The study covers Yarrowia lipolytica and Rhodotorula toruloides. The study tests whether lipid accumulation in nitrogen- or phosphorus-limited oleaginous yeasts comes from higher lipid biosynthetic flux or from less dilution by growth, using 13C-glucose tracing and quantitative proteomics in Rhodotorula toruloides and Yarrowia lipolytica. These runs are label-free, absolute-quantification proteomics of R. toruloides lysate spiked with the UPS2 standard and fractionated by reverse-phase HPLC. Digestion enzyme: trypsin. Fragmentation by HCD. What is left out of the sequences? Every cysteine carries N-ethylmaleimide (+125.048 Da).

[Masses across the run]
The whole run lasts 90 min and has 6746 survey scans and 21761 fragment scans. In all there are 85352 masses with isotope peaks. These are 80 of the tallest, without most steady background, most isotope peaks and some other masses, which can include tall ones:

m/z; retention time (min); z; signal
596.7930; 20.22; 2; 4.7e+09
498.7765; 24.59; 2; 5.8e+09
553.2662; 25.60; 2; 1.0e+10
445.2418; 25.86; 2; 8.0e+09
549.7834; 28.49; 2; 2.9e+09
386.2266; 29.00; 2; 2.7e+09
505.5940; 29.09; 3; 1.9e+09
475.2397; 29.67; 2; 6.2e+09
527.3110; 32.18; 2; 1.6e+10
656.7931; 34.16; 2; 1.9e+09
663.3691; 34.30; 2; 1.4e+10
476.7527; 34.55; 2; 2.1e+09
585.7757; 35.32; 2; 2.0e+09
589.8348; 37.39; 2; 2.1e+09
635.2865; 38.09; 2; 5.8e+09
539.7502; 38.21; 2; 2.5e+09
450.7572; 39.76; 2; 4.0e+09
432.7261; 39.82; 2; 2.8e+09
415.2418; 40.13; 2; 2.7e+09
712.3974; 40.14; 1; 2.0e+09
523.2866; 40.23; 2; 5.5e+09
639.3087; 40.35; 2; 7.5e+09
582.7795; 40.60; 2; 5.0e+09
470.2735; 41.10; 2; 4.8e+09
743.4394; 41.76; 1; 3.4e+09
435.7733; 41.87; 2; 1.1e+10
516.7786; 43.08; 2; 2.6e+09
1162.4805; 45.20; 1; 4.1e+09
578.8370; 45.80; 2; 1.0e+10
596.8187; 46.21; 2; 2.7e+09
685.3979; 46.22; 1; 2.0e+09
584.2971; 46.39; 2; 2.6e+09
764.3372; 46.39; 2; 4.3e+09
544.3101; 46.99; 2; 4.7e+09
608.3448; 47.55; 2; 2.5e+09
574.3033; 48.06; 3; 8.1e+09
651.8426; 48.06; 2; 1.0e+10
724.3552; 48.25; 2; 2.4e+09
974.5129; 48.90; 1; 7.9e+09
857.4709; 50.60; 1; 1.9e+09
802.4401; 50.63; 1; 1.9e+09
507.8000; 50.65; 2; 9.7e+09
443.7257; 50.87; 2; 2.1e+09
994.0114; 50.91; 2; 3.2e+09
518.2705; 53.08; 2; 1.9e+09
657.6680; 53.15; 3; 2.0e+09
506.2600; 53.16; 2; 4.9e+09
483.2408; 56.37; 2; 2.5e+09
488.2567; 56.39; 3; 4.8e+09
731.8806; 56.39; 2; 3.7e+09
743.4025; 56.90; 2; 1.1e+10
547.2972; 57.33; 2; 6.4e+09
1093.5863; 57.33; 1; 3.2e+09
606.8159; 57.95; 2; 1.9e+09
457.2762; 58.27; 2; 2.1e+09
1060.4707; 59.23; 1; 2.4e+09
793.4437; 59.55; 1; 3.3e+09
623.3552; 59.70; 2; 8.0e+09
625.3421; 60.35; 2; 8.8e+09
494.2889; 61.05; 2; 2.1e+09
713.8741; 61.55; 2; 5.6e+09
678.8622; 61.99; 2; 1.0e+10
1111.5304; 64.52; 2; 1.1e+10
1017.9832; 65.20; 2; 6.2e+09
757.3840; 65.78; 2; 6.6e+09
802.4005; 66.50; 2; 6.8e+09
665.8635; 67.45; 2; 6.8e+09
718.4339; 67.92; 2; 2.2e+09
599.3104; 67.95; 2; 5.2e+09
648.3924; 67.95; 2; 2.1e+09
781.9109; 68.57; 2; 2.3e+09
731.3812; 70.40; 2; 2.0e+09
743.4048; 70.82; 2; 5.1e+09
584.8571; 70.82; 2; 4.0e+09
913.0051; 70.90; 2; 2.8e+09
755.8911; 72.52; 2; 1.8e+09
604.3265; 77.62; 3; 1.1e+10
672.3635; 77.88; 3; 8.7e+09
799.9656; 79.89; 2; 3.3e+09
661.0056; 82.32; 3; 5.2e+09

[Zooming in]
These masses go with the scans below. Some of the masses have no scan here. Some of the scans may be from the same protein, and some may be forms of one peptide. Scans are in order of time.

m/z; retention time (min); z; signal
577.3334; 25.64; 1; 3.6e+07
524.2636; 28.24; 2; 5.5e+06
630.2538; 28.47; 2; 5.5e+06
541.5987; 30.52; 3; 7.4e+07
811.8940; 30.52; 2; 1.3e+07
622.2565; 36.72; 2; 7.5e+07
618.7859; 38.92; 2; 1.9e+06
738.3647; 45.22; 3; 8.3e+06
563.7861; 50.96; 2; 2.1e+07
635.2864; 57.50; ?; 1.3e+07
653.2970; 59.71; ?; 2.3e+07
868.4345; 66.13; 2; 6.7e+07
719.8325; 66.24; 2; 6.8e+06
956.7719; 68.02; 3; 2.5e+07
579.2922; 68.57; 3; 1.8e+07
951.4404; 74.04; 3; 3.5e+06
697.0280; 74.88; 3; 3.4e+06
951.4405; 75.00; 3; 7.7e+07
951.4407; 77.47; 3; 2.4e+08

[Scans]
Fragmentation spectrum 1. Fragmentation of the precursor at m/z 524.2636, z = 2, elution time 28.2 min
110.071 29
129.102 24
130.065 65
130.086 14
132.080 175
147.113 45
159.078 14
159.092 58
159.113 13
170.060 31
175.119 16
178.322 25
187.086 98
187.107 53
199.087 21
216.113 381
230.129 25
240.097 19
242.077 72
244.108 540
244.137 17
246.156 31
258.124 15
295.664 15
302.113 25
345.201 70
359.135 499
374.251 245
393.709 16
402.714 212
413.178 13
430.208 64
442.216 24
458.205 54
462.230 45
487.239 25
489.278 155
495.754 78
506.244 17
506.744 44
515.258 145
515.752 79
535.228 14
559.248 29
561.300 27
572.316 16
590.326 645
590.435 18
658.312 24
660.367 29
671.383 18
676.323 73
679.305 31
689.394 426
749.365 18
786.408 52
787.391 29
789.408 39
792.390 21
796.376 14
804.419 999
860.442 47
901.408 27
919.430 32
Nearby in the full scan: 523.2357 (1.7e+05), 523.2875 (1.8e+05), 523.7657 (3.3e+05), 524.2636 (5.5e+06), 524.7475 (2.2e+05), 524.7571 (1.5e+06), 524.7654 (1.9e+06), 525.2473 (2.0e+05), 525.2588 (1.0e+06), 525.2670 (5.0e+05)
Plausible peptides: {"GWDVTDARK": "high"}
Protein: Elongation factor 2 (AAT19DRAFT_14093, A0A2T0AAN7)
Interpreted peaks: y1-18 = 129.102, y1-17 = 130.086, y1 = 147.113, imm(W) = 159.092, a2 = 216.113, b2 = 244.108, y5^2+ = 295.664, internal-WD = 302.113, y6^2+ = 345.201, b3 = 359.135, y3 = 374.251, y7-18^2+ = 393.709, y7^2+ = 402.714, a4 = 430.208, b4 = 458.205, y8-17^2+ = 487.239, y4 = 489.278, y8^2+ = 495.754, precursor-18^2+ = 515.258, precursor-17^2+ = 515.752, b5 = 559.248, y5-18 = 572.316, y5 = 590.326, y6-18 = 671.383, y6 = 689.394, y7-18 = 786.408, y7-17 = 787.391, y7 = 804.419, b8 = 901.408

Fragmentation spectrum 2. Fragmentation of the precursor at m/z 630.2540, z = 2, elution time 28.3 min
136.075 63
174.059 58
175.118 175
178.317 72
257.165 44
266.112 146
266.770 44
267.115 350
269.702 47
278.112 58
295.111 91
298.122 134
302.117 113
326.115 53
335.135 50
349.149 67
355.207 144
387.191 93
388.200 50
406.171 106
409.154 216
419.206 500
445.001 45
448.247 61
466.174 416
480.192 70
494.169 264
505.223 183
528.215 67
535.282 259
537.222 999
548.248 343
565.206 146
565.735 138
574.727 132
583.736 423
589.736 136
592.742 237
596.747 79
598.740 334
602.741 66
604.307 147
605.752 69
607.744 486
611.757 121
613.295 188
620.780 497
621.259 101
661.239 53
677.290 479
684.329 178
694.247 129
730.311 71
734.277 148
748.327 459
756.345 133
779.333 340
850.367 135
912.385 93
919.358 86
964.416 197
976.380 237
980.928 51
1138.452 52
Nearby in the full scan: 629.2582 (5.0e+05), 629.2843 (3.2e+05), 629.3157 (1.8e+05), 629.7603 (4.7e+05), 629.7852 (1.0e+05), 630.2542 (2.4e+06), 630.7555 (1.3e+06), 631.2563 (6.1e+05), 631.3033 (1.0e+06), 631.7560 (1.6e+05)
Plausible peptides: {"EGPCAEEPM[Oxidation]R": "high"}
Protein: Elongation factor 2 (AAT19DRAFT_14093, A0A2T0AAN7)
Interpreted peaks: y1 = 175.118, b3-18 = 266.112, y3-64 = 355.207, y3 = 419.206, b4-18 = 494.169, y8-64^2+ = 505.223, y8-18^2+ = 528.215, y8^2+ = 537.222, y4 = 548.248, b5-18 = 565.206, y9^2+ = 565.735, y5-64 = 613.295, y5 = 677.290, y6-64 = 684.329, b6-18 = 694.247, y6-18 = 730.311, y6 = 748.327, y7-64 = 912.385, y7 = 976.380

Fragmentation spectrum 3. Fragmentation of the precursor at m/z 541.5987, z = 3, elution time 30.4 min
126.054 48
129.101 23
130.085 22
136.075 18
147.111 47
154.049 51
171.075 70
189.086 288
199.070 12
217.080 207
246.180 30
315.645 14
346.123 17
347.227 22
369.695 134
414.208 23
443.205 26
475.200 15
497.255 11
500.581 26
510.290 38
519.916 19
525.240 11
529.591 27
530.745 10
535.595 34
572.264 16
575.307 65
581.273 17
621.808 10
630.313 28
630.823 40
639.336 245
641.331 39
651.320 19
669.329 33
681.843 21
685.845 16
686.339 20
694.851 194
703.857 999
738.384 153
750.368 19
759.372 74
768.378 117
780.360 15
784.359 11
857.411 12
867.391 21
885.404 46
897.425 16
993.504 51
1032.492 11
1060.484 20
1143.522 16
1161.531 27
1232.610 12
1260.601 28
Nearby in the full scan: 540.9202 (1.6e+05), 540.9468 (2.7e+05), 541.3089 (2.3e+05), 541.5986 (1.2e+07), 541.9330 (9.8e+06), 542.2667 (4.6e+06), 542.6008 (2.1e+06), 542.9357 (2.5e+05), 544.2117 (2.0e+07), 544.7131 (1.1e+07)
Plausible peptides: {"SEEQRPGTPMYTVK": "high"}
Protein: Elongation factor 2 (AAT19DRAFT_14093, A0A2T0AAN7)
Interpreted peaks: y1-18 = 129.101, y1-17 = 130.085, imm(Y) = 136.075, y1 = 147.111, a2 = 189.086, b2-18 = 199.070, b2 = 217.080, y2 = 246.180, b5^2+ = 315.645, b3 = 346.123, y3 = 347.227, y6^2+ = 369.695, internal-EQR = 414.208, b8^2+ = 443.205, y9^2+ = 497.255, y4 = 510.290, precursor-18^3+ = 535.595, y10^2+ = 575.307, y11-17^2+ = 630.823, y11^2+ = 639.336, y5 = 641.331, y12-18^2+ = 694.851, y12^2+ = 703.857, y6 = 738.384, y13-18^2+ = 759.372, y13^2+ = 768.378, b7 = 784.359, a8 = 857.411, b8-18 = 867.391, b8 = 885.404, y9 = 993.504

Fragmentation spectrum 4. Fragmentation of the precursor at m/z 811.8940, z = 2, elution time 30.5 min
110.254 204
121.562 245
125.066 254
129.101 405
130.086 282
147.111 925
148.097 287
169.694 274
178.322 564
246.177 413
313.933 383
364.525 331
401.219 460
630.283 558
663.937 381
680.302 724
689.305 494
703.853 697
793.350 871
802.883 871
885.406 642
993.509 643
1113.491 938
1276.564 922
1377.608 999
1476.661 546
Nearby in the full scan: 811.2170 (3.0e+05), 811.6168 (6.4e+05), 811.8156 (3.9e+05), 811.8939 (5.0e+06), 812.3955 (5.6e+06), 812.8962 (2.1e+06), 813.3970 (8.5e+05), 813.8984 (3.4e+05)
The same neutral mass as scan 3, in a different charge state and at about the same time. The peaks in common include scan 3's b8, y1, y2, y9 and y12^2+.
Plausible peptides: {"SEEQRPGTPMYTVK": "high"}
Protein: Elongation factor 2 (AAT19DRAFT_14093, A0A2T0AAN7)
Interpreted peaks: y1-18 = 129.101, y1-17 = 130.086, y1 = 147.111, y2 = 246.177, b5 = 630.283, b12-18^2+ = 680.302, b12^2+ = 689.305, y12^2+ = 703.853, precursor-18^2+ = 802.883, b8 = 885.406, y9 = 993.509, b10 = 1113.491, b11 = 1276.564, b12 = 1377.608, b13 = 1476.661

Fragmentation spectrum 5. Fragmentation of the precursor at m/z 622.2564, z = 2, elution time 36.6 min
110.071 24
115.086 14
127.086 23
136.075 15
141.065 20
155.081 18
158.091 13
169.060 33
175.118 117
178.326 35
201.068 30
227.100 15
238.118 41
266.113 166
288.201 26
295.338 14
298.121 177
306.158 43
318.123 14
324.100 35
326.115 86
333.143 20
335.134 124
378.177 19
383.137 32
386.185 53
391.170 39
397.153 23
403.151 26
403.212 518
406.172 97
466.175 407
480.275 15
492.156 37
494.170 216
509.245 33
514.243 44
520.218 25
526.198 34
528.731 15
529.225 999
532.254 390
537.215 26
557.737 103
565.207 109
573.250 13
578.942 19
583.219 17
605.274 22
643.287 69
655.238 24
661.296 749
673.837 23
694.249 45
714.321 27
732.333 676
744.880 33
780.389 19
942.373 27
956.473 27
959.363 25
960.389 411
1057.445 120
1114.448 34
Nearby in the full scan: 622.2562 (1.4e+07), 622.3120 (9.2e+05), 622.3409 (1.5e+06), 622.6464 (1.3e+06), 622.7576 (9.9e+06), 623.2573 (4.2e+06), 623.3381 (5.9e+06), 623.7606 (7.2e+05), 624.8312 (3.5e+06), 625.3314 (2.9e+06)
Relative to scan 2, the neutral mass is about 16.00 Da lighter. Recurring here: scan 2's y1. Shifted by that mass: that scan's y3 to 403.212, y4 to 532.254, y5 to 661.296, y6 to 732.333, y7 to 960.389.
Plausible peptides: {"EGPCAEEPMR": "high"}
Protein: Elongation factor 2 (AAT19DRAFT_14093, A0A2T0AAN7)
Interpreted peaks: internal-GP-28 = 127.086, internal-GP = 155.081, y1-17 = 158.091, b2-18 = 169.060, y1 = 175.118, b3-18 = 266.113, internal-PC-28 = 298.121, y2 = 306.158, internal-PC = 326.115, internal-GPC = 383.137, y3-17 = 386.185, internal-PCA = 397.153, y3 = 403.212, b4-18 = 494.170, y4-18 = 514.243, y8-18^2+ = 520.218, internal-PCAE = 526.198, y8^2+ = 529.225, y4 = 532.254, y9^2+ = 557.737, b5-18 = 565.207, b5 = 583.219, y5-18 = 643.287, internal-PCAEE = 655.238, y5 = 661.296, b6-18 = 694.249, y6-18 = 714.321, y6 = 732.333, y7-18 = 942.373, y7 = 960.389, y8 = 1057.445

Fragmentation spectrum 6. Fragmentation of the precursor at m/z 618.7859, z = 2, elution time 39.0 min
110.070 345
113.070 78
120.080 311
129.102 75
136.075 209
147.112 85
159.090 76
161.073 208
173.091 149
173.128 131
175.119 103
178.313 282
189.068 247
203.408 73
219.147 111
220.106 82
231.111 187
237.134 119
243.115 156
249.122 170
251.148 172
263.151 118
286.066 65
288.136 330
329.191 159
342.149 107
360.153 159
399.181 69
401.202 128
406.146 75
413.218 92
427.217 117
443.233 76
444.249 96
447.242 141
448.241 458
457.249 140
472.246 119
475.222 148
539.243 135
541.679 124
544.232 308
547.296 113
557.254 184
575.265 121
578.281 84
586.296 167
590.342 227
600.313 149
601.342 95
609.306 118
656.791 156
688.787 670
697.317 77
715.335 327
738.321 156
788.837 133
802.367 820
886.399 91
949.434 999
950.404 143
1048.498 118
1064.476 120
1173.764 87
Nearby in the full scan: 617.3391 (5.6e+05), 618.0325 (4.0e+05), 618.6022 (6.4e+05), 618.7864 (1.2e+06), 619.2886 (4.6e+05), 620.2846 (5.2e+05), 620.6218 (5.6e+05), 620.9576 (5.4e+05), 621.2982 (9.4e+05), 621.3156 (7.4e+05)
Plausible peptides: {"GMVFSEEQRPG": "high"}
Protein: Elongation factor 2 (AAT19DRAFT_14093, A0A2T0AAN7)
Interpreted peaks: imm(F) = 120.080, a2 = 161.073, y2 = 173.091, b2 = 189.068, b3 = 288.136, y3 = 329.191, y4 = 457.249, y8^2+ = 475.222, y5 = 586.296, y6-18 = 697.317, y6 = 715.335, y7 = 802.367, y8 = 949.434, y9 = 1048.498, b9 = 1064.476

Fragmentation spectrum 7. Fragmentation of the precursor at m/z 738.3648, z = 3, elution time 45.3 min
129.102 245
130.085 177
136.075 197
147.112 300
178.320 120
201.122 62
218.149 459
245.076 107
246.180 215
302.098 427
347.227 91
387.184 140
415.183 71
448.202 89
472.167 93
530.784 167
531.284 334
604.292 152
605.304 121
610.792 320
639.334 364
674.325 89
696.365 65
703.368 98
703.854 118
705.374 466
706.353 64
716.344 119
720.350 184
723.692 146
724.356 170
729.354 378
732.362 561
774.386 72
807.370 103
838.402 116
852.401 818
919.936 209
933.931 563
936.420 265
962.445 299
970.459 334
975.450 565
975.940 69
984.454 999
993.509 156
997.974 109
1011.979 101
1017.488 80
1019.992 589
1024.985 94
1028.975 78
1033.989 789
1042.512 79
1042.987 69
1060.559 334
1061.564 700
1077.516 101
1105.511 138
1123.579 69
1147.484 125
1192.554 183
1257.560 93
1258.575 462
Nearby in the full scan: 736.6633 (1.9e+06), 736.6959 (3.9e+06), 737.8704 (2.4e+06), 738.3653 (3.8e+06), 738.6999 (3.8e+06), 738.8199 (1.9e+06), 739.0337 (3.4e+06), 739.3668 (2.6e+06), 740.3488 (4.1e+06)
Against scan 3, the neutral mass is about 590.30 Da heavier. Shared peaks include that scan's y1, y2, y3, y9, y11^2+ and y12^2+. Moved by the same mass, divided by the ion's charge: scan 3's b2 to 807.370 (b7 here), b3 to 936.420 (b8 here), b5^2+ to 610.792 (b10^2+ here).
Plausible peptides: {"RGMVFSEEQRPGTPMYTVK": "fairly high"}
Protein: Elongation factor 2 (AAT19DRAFT_14093, A0A2T0AAN7)
Interpreted peaks: y1-18 = 129.102, y1-17 = 130.085, imm(Y) = 136.075, y1 = 147.112, internal-TV = 201.122, y2 = 246.180, y3 = 347.227, b10^2+ = 610.792, y11^2+ = 639.334, y12^2+ = 703.854, b13-18^2+ = 729.354, precursor-18^3+ = 732.362, b7 = 807.370, b15^2+ = 852.401, b16^2+ = 933.931, b8 = 936.420, b17-18^2+ = 975.450, b17-17^2+ = 975.940, b17^2+ = 984.454, y9 = 993.509, y18-18^2+ = 1019.992, b18-18^2+ = 1024.985, b18^2+ = 1033.989

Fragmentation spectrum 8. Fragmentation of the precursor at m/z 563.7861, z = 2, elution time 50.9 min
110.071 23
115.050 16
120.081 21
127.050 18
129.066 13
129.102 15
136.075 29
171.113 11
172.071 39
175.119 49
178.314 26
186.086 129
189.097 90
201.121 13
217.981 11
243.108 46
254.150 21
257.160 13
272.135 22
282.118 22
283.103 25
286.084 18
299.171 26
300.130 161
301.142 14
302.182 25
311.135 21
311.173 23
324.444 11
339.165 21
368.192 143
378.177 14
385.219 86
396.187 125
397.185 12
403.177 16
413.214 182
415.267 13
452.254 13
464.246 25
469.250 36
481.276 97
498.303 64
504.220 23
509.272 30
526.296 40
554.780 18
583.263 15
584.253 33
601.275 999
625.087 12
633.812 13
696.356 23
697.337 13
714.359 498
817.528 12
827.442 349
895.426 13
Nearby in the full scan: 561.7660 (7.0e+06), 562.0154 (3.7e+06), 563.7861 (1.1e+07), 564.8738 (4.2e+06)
Plausible peptides: {"GGGQIIPTCR": "high"}
Protein: Elongation factor 2 (AAT19DRAFT_14093, A0A2T0AAN7)
Interpreted peaks: b2 = 115.050, b3 = 172.071, y1 = 175.119, internal-GQ = 186.086, internal-GGQ = 243.108, a4 = 272.135, b4-18 = 282.118, b4-17 = 283.103, internal-GQI = 299.171, b4 = 300.130, a5 = 385.219, b5-17 = 396.187, y2 = 403.177, b5 = 413.214, y7-18^2+ = 469.250, a6 = 498.303, y3 = 504.220, b6-17 = 509.272, b6 = 526.296, precursor-18^2+ = 554.780, y4-18 = 583.263, y4-17 = 584.253, y4 = 601.275, y5-17 = 697.337, y5 = 714.359, y6 = 827.442

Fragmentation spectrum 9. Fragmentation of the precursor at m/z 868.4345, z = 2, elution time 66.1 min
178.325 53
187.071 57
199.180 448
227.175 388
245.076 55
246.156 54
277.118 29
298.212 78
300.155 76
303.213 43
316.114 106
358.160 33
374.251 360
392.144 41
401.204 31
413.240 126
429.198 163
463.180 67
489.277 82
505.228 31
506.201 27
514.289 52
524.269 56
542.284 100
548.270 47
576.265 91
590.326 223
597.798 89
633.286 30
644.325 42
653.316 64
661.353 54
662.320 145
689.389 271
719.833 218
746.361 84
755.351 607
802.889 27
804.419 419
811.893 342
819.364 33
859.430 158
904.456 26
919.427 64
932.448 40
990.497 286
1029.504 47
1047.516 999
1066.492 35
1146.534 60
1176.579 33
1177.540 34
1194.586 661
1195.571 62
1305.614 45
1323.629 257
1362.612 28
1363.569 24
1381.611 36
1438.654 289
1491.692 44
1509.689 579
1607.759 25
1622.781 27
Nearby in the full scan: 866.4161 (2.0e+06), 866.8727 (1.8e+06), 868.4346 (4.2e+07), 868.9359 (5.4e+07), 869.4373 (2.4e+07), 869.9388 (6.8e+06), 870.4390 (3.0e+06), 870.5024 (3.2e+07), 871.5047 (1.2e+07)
Compared with scan 1, this peptide measures about 688.34 Da heavier. Recurring here: scan 1's y3, y4, y5, y6 and y7. Shifted by that mass: that scan's b2 to 932.448 (b8 here), b4 to 1146.534 (b10 here).
Plausible peptides: {"ILADEFGWDVTDARK": "high"}
Protein: Elongation factor 2 (AAT19DRAFT_14093, A0A2T0AAN7)
Interpreted peaks: internal-AD = 187.071, a2 = 199.180, b2 = 227.175, internal-DE = 245.076, internal-EF = 277.118, b3 = 298.212, internal-LAD = 300.155, y2 = 303.213, internal-ADE = 316.114, y3 = 374.251, internal-DEF = 392.144, b4 = 413.240, internal-LADE = 429.198, internal-ADEF = 463.180, y4 = 489.277, internal-FGWD = 506.201, a5 = 514.289, y9^2+ = 524.269, b5 = 542.284, y5 = 590.326, y10^2+ = 597.798, y11-18^2+ = 653.316, y11^2+ = 662.320, y6 = 689.389, y12^2+ = 719.833, b7 = 746.361, y13^2+ = 755.351, y14-18^2+ = 802.889, y7 = 804.419, y14^2+ = 811.893, precursor-18^2+ = 859.430, a8 = 904.456, b8 = 932.448, y8 = 990.497, y9-18 = 1029.504, y9 = 1047.516, b10 = 1146.534, y10-18 = 1176.579, y10 = 1194.586, y11-18 = 1305.614, y11 = 1323.629, b12 = 1362.612, y12 = 1438.654, y13-18 = 1491.692, y13 = 1509.689, y14 = 1622.781

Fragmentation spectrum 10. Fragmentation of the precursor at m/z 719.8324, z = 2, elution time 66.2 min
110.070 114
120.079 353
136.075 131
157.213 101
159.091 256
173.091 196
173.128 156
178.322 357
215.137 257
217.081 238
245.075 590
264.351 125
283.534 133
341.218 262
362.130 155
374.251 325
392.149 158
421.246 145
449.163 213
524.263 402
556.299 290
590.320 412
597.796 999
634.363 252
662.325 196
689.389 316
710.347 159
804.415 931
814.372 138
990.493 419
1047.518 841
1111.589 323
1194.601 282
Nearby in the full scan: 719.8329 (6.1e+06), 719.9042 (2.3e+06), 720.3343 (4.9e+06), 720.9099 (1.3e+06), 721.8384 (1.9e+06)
Compared with scan 9, this peptide measures about 297.20 Da lighter. The peaks in common include that scan's y6, y7, y8, y9, y9^2+, y10, y10^2+ and y11^2+. Shifted by that mass: scan 9's b5 to 245.075 (b2 here), b7 to 449.163 (b4 here).
Plausible peptides: {"DEFGWDVTDARK": "high"}
Protein: Elongation factor 2 (AAT19DRAFT_14093, A0A2T0AAN7)
Interpreted peaks: imm(F) = 120.079, imm(W) = 159.091, a2 = 217.081, b2 = 245.075, y3 = 374.251, b3 = 392.149, b4 = 449.163, y9^2+ = 524.263, y5 = 590.320, y10^2+ = 597.796, y11^2+ = 662.325, y6 = 689.389, y7 = 804.415, y8 = 990.493, y9 = 1047.518, y10 = 1194.601

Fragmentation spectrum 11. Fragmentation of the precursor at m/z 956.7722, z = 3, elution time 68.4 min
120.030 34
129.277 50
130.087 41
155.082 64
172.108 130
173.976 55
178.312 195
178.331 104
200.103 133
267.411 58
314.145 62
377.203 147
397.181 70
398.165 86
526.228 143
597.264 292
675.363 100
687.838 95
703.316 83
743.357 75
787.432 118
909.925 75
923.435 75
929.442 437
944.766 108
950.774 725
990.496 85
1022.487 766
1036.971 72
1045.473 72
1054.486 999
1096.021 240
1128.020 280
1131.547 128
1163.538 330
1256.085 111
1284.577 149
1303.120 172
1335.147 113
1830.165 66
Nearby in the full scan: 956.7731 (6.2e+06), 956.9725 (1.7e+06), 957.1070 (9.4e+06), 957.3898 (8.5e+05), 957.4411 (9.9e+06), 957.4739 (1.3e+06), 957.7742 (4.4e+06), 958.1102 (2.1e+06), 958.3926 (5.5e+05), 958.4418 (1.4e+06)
Plausible peptides: {"QATGGQAFPQM[Oxidation]VFDHWQTM[Oxidation]GGAITEK": "fairly high"}
Protein: Elongation factor 2 (AAT19DRAFT_14093, A0A2T0AAN7)
Interpreted peaks: y1-17 = 130.087, a2 = 172.108, b2 = 200.103, internal-GGQA = 314.145, y3 = 377.203, b5-18 = 397.181, b5-17 = 398.165, b6-17 = 526.228, b7-17 = 597.264, y7 = 675.363, y12^2+ = 687.838, b8-18 = 743.357, y9 = 923.435, precursor-18^3+ = 950.774, y18-64^2+ = 1022.487, y18-18^2+ = 1045.473, y18^2+ = 1054.486, y19-64^2+ = 1096.021, y19^2+ = 1128.020, y20^2+ = 1163.538, y22^2+ = 1256.085, y23^2+ = 1284.577

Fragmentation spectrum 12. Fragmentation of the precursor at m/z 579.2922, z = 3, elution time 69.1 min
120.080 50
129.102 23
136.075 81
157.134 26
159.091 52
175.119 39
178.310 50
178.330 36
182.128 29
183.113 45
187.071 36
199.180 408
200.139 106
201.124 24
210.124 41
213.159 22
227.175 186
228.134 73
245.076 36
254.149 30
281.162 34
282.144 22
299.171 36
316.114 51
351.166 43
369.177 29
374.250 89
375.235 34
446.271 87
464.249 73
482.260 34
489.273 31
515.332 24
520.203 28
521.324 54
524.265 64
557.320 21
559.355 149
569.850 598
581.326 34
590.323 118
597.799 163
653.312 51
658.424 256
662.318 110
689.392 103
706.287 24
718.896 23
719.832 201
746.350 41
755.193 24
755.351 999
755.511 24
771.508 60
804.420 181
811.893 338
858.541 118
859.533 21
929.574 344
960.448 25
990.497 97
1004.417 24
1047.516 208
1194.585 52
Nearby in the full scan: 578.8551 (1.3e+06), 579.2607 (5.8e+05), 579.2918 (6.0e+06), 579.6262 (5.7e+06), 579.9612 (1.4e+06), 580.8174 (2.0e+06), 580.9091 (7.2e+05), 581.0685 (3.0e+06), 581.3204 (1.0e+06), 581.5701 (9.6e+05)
The same neutral mass as scan 9, at another charge, but 3 min later. Shared peaks include that scan's y9, y9^2+, y10, y10^2+, y11^2+, y12^2+, y13^2+ and y14^2+.
Plausible peptides: {"ILADEFGWDVTDARK": "high"}
Protein: Elongation factor 2 (AAT19DRAFT_14093, A0A2T0AAN7)
Interpreted peaks: imm(F) = 120.080, y1-18 = 129.102, imm(W) = 159.091, internal-VT-18 = 183.113, internal-AD = 187.071, a2 = 199.180, internal-VT = 201.124, b2 = 227.175, internal-DE = 245.076, internal-ADE = 316.114, y3 = 374.250, y4 = 489.273, y9^2+ = 524.265, y5 = 590.323, y10^2+ = 597.799, y11-18^2+ = 653.312, y11^2+ = 662.318, y6 = 689.392, y12^2+ = 719.832, y13-18^2+ = 746.350, y13^2+ = 755.351, y7 = 804.420, y14^2+ = 811.893, y8 = 990.497, y9 = 1047.516, y10 = 1194.585
Likely co-fragmented peptide: QVASIVLASLR, charge 2, m/z 578.86; its peaks: y1 = 175.119, b2 = 228.134, b3 = 299.171, y3 = 375.235, y4 = 446.271, y5 = 559.355, y6 = 658.424, y7 = 771.508, y8 = 858.541, y9 = 929.574

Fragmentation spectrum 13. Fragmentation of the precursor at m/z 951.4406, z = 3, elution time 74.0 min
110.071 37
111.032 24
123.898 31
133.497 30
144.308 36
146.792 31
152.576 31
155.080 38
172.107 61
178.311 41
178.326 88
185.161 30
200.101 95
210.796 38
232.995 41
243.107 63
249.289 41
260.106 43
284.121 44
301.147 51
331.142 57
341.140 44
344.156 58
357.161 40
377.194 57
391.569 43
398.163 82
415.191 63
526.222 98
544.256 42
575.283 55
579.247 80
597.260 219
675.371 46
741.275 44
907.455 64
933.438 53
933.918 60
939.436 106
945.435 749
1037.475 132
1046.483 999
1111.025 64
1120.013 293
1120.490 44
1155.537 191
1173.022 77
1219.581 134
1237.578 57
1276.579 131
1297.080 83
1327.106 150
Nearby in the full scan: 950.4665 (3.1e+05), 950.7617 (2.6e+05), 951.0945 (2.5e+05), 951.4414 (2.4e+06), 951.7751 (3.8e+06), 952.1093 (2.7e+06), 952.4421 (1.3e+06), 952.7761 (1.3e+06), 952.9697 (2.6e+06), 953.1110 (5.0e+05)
Plausible peptides: {"QATGGQAFPQMVFDHWQTM[Oxidation]GGAITEK": "low", "QATGGQAFPQM[Oxidation]VFDHWQTMGGAITEK": "low"}
Protein: Elongation factor 2 (AAT19DRAFT_14093, A0A2T0AAN7)
Interpreted peaks (first sequence): imm(H) = 110.071, a2 = 172.107, b2 = 200.101, internal-GGQ = 243.107, internal-QM = 260.106, b3-17 = 284.121, b3 = 301.147, b4-17 = 341.140, internal-TGGQ = 344.156, y3 = 377.194, b5-17 = 398.163, b5 = 415.191, b6-17 = 526.222, b7-17 = 597.260, y7 = 675.371, y16^2+ = 933.918, precursor-18^3+ = 945.435, y18-18^2+ = 1037.475, y18^2+ = 1046.483, y19-18^2+ = 1111.025, y19^2+ = 1120.013, y20^2+ = 1155.537, b22-18^2+ = 1173.022, y21^2+ = 1219.581, y11 = 1237.578, y23^2+ = 1276.579, y24^2+ = 1327.106

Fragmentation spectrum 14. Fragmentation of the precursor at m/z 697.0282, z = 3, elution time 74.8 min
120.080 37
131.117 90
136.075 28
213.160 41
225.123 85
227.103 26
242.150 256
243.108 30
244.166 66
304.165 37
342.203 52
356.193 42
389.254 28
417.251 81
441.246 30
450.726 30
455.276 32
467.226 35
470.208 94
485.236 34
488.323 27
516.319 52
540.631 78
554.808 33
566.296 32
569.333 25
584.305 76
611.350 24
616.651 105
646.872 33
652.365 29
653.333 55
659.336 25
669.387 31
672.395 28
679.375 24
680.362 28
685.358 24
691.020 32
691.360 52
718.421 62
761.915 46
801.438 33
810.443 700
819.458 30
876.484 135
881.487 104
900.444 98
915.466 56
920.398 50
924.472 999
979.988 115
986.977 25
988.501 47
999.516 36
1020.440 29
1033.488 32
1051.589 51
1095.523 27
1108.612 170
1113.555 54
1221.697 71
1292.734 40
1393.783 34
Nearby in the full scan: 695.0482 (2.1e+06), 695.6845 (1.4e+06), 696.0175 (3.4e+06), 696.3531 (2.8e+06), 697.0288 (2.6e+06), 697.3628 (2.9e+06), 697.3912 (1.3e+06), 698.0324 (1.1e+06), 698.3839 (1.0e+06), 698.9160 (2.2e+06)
Plausible peptides: {"IQCPETALGGIYSTLNRK": "high"}
Protein: Elongation factor 2 (AAT19DRAFT_14093, A0A2T0AAN7)
Interpreted peaks: imm(Y) = 136.075, b2-17 = 225.123, internal-PE = 227.103, b2 = 242.150, y7^2+ = 441.246, b3 = 470.208, y15^3+ = 540.631, y10^2+ = 554.808, y11^2+ = 611.350, y16^3+ = 616.651, y12^2+ = 646.872, y17^3+ = 659.336, precursor-17^3+ = 691.360, y6 = 718.421, y14^2+ = 761.915, y15-18^2+ = 801.438, y15^2+ = 810.443, y7 = 881.487, y16-18^2+ = 915.466, y16^2+ = 924.472, y17-17^2+ = 979.988, y17^2+ = 988.501, y9 = 1051.589, b10 = 1095.523, y10 = 1108.612, y11 = 1221.697, y12 = 1292.734, y13 = 1393.783

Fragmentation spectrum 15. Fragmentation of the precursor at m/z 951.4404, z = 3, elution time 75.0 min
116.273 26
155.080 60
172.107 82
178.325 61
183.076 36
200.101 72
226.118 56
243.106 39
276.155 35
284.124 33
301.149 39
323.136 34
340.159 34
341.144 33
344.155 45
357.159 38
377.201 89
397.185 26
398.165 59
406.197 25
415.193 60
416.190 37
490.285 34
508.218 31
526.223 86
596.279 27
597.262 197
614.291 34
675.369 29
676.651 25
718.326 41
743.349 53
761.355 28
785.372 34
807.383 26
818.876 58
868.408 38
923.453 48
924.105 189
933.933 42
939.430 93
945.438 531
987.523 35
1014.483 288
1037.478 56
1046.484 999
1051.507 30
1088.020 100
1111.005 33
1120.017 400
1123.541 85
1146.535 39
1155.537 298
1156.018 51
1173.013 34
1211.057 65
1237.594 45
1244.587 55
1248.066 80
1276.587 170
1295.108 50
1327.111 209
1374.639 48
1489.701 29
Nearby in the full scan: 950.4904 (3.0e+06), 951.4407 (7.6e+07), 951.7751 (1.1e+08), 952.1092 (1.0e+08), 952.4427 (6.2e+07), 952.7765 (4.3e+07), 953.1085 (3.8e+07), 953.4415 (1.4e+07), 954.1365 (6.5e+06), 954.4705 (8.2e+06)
Against scan 11, the neutral mass is about 16.00 Da lighter. Shared peaks include scan 11's b2, y3, y7 and y9. Moved by the same mass, divided by the ion's charge: scan 11's y18^2+ to 1046.484, y19^2+ to 1120.017, y20^2+ to 1155.537, y22^2+ to 1248.066, y23^2+ to 1276.587.
Plausible peptides: {"QATGGQAFPQMVFDHWQTM[Oxidation]GGAITEK": "high"}
Protein: Elongation factor 2 (AAT19DRAFT_14093, A0A2T0AAN7)
Interpreted peaks: a2 = 172.107, b2-17 = 183.076, b2 = 200.101, internal-PQ = 226.118, internal-GGQ = 243.106, y2 = 276.155, b3-17 = 284.124, b3 = 301.149, b4-18 = 340.159, b4-17 = 341.144, internal-TGGQ = 344.155, internal-PQM = 357.159, y3 = 377.201, b5-18 = 397.185, b5-17 = 398.165, b5 = 415.193, internal-WQT = 416.190, y4 = 490.285, b6-17 = 526.223, b7-18 = 596.279, b7-17 = 597.262, b7 = 614.291, y7 = 675.369, internal-PQMVFD = 718.326, b8-18 = 743.349, b8 = 761.355, y14^2+ = 818.876, y15^2+ = 868.408, y9 = 923.453, y16^2+ = 933.933, precursor-18^3+ = 945.438, y18-64^2+ = 1014.483, y18-18^2+ = 1037.478, y18^2+ = 1046.484, y10 = 1051.507, y19-64^2+ = 1088.020, y19-18^2+ = 1111.005, y19^2+ = 1120.017, y20-64^2+ = 1123.541, y20-18^2+ = 1146.535, y20^2+ = 1155.537, b22-18^2+ = 1173.013, y21-17^2+ = 1211.057, y11 = 1237.594, y23-64^2+ = 1244.587, y22^2+ = 1248.066, y23^2+ = 1276.587, y24-64^2+ = 1295.108, y24^2+ = 1327.111, y12 = 1374.639

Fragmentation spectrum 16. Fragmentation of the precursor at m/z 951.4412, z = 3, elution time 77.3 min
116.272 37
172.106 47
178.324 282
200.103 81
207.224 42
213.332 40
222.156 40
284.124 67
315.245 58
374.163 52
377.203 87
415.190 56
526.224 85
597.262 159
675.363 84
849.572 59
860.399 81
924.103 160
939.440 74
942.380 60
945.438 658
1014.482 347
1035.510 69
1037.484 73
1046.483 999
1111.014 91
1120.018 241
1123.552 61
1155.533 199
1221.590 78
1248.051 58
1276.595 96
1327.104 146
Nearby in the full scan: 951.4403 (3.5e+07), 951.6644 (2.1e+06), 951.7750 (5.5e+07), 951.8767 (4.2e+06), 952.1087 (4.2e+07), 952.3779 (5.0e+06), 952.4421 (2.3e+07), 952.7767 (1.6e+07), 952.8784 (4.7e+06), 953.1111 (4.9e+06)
The same precursor as scan 15, but 2 min later. A modification may sit on another residue here, which would move the fragments between the two sites. The peaks in common include scan 15's b5, y3, y7, y18^2+, y19^2+, y20^2+, y23^2+ and y24^2+.
Plausible peptides: {"QATGGQAFPQM[Oxidation]VFDHWQTMGGAITEK": "fairly high"}
Protein: Elongation factor 2 (AAT19DRAFT_14093, A0A2T0AAN7)
Interpreted peaks: a2 = 172.106, b2 = 200.103, b3-17 = 284.124, y3 = 377.203, b5 = 415.190, b6-17 = 526.224, b7-17 = 597.262, y7 = 675.363, y15^2+ = 860.399, precursor-18^3+ = 945.438, y18-64^2+ = 1014.482, y10 = 1035.510, y18-18^2+ = 1037.484, y18^2+ = 1046.483, y19-18^2+ = 1111.014, y19^2+ = 1120.018, y20^2+ = 1155.533, y11 = 1221.590, y23^2+ = 1276.595, y24^2+ = 1327.104

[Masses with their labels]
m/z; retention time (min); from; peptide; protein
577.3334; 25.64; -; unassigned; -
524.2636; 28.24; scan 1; GWDVTDARK; Elongation factor 2 (A0A2T0AAN7)
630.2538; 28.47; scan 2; EGPCAEEPM[Oxidation]R; Elongation factor 2 (A0A2T0AAN7)
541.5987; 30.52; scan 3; SEEQRPGTPMYTVK; Elongation factor 2 (A0A2T0AAN7)
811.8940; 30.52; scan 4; SEEQRPGTPMYTVK; Elongation factor 2 (A0A2T0AAN7)
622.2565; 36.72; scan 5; EGPCAEEPMR; Elongation factor 2 (A0A2T0AAN7)
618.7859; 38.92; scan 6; GMVFSEEQRPG; Elongation factor 2 (A0A2T0AAN7)
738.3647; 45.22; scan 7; RGMVFSEEQRPGTPMYTVK; Elongation factor 2 (A0A2T0AAN7)
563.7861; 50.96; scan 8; GGGQIIPTCR; Elongation factor 2 (A0A2T0AAN7)
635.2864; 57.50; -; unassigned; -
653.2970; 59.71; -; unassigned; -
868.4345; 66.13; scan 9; ILADEFGWDVTDARK; Elongation factor 2 (A0A2T0AAN7)
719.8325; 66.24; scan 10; DEFGWDVTDARK; Elongation factor 2 (A0A2T0AAN7)
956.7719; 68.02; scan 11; QATGGQAFPQM[Oxidation]VFDHWQTM[Oxidation]GGAITEK; Elongation factor 2 (A0A2T0AAN7)
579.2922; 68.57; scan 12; ILADEFGWDVTDARK; Elongation factor 2 (A0A2T0AAN7)
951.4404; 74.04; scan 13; QATGGQAFPQMVFDHWQTM[Oxidation]GGAITEK (site uncertain); Elongation factor 2 (A0A2T0AAN7)
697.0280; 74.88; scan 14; IQCPETALGGIYSTLNRK; Elongation factor 2 (A0A2T0AAN7)
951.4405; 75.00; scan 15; QATGGQAFPQMVFDHWQTM[Oxidation]GGAITEK; Elongation factor 2 (A0A2T0AAN7)
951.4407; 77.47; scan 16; QATGGQAFPQM[Oxidation]VFDHWQTMGGAITEK; Elongation factor 2 (A0A2T0AAN7)

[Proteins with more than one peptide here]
- Scans 1, 2, 3, 4, 5, 6, 7, 8, 9, 10, 11, 12, 13, 14, 15 and 16: 10 peptides of Elongation factor 2 (AAT19DRAFT_14093, A0A2T0AAN7). These scans cover residues 662-676, 717-726, 745-754, 777-813 and 830-855 of its 886 residues.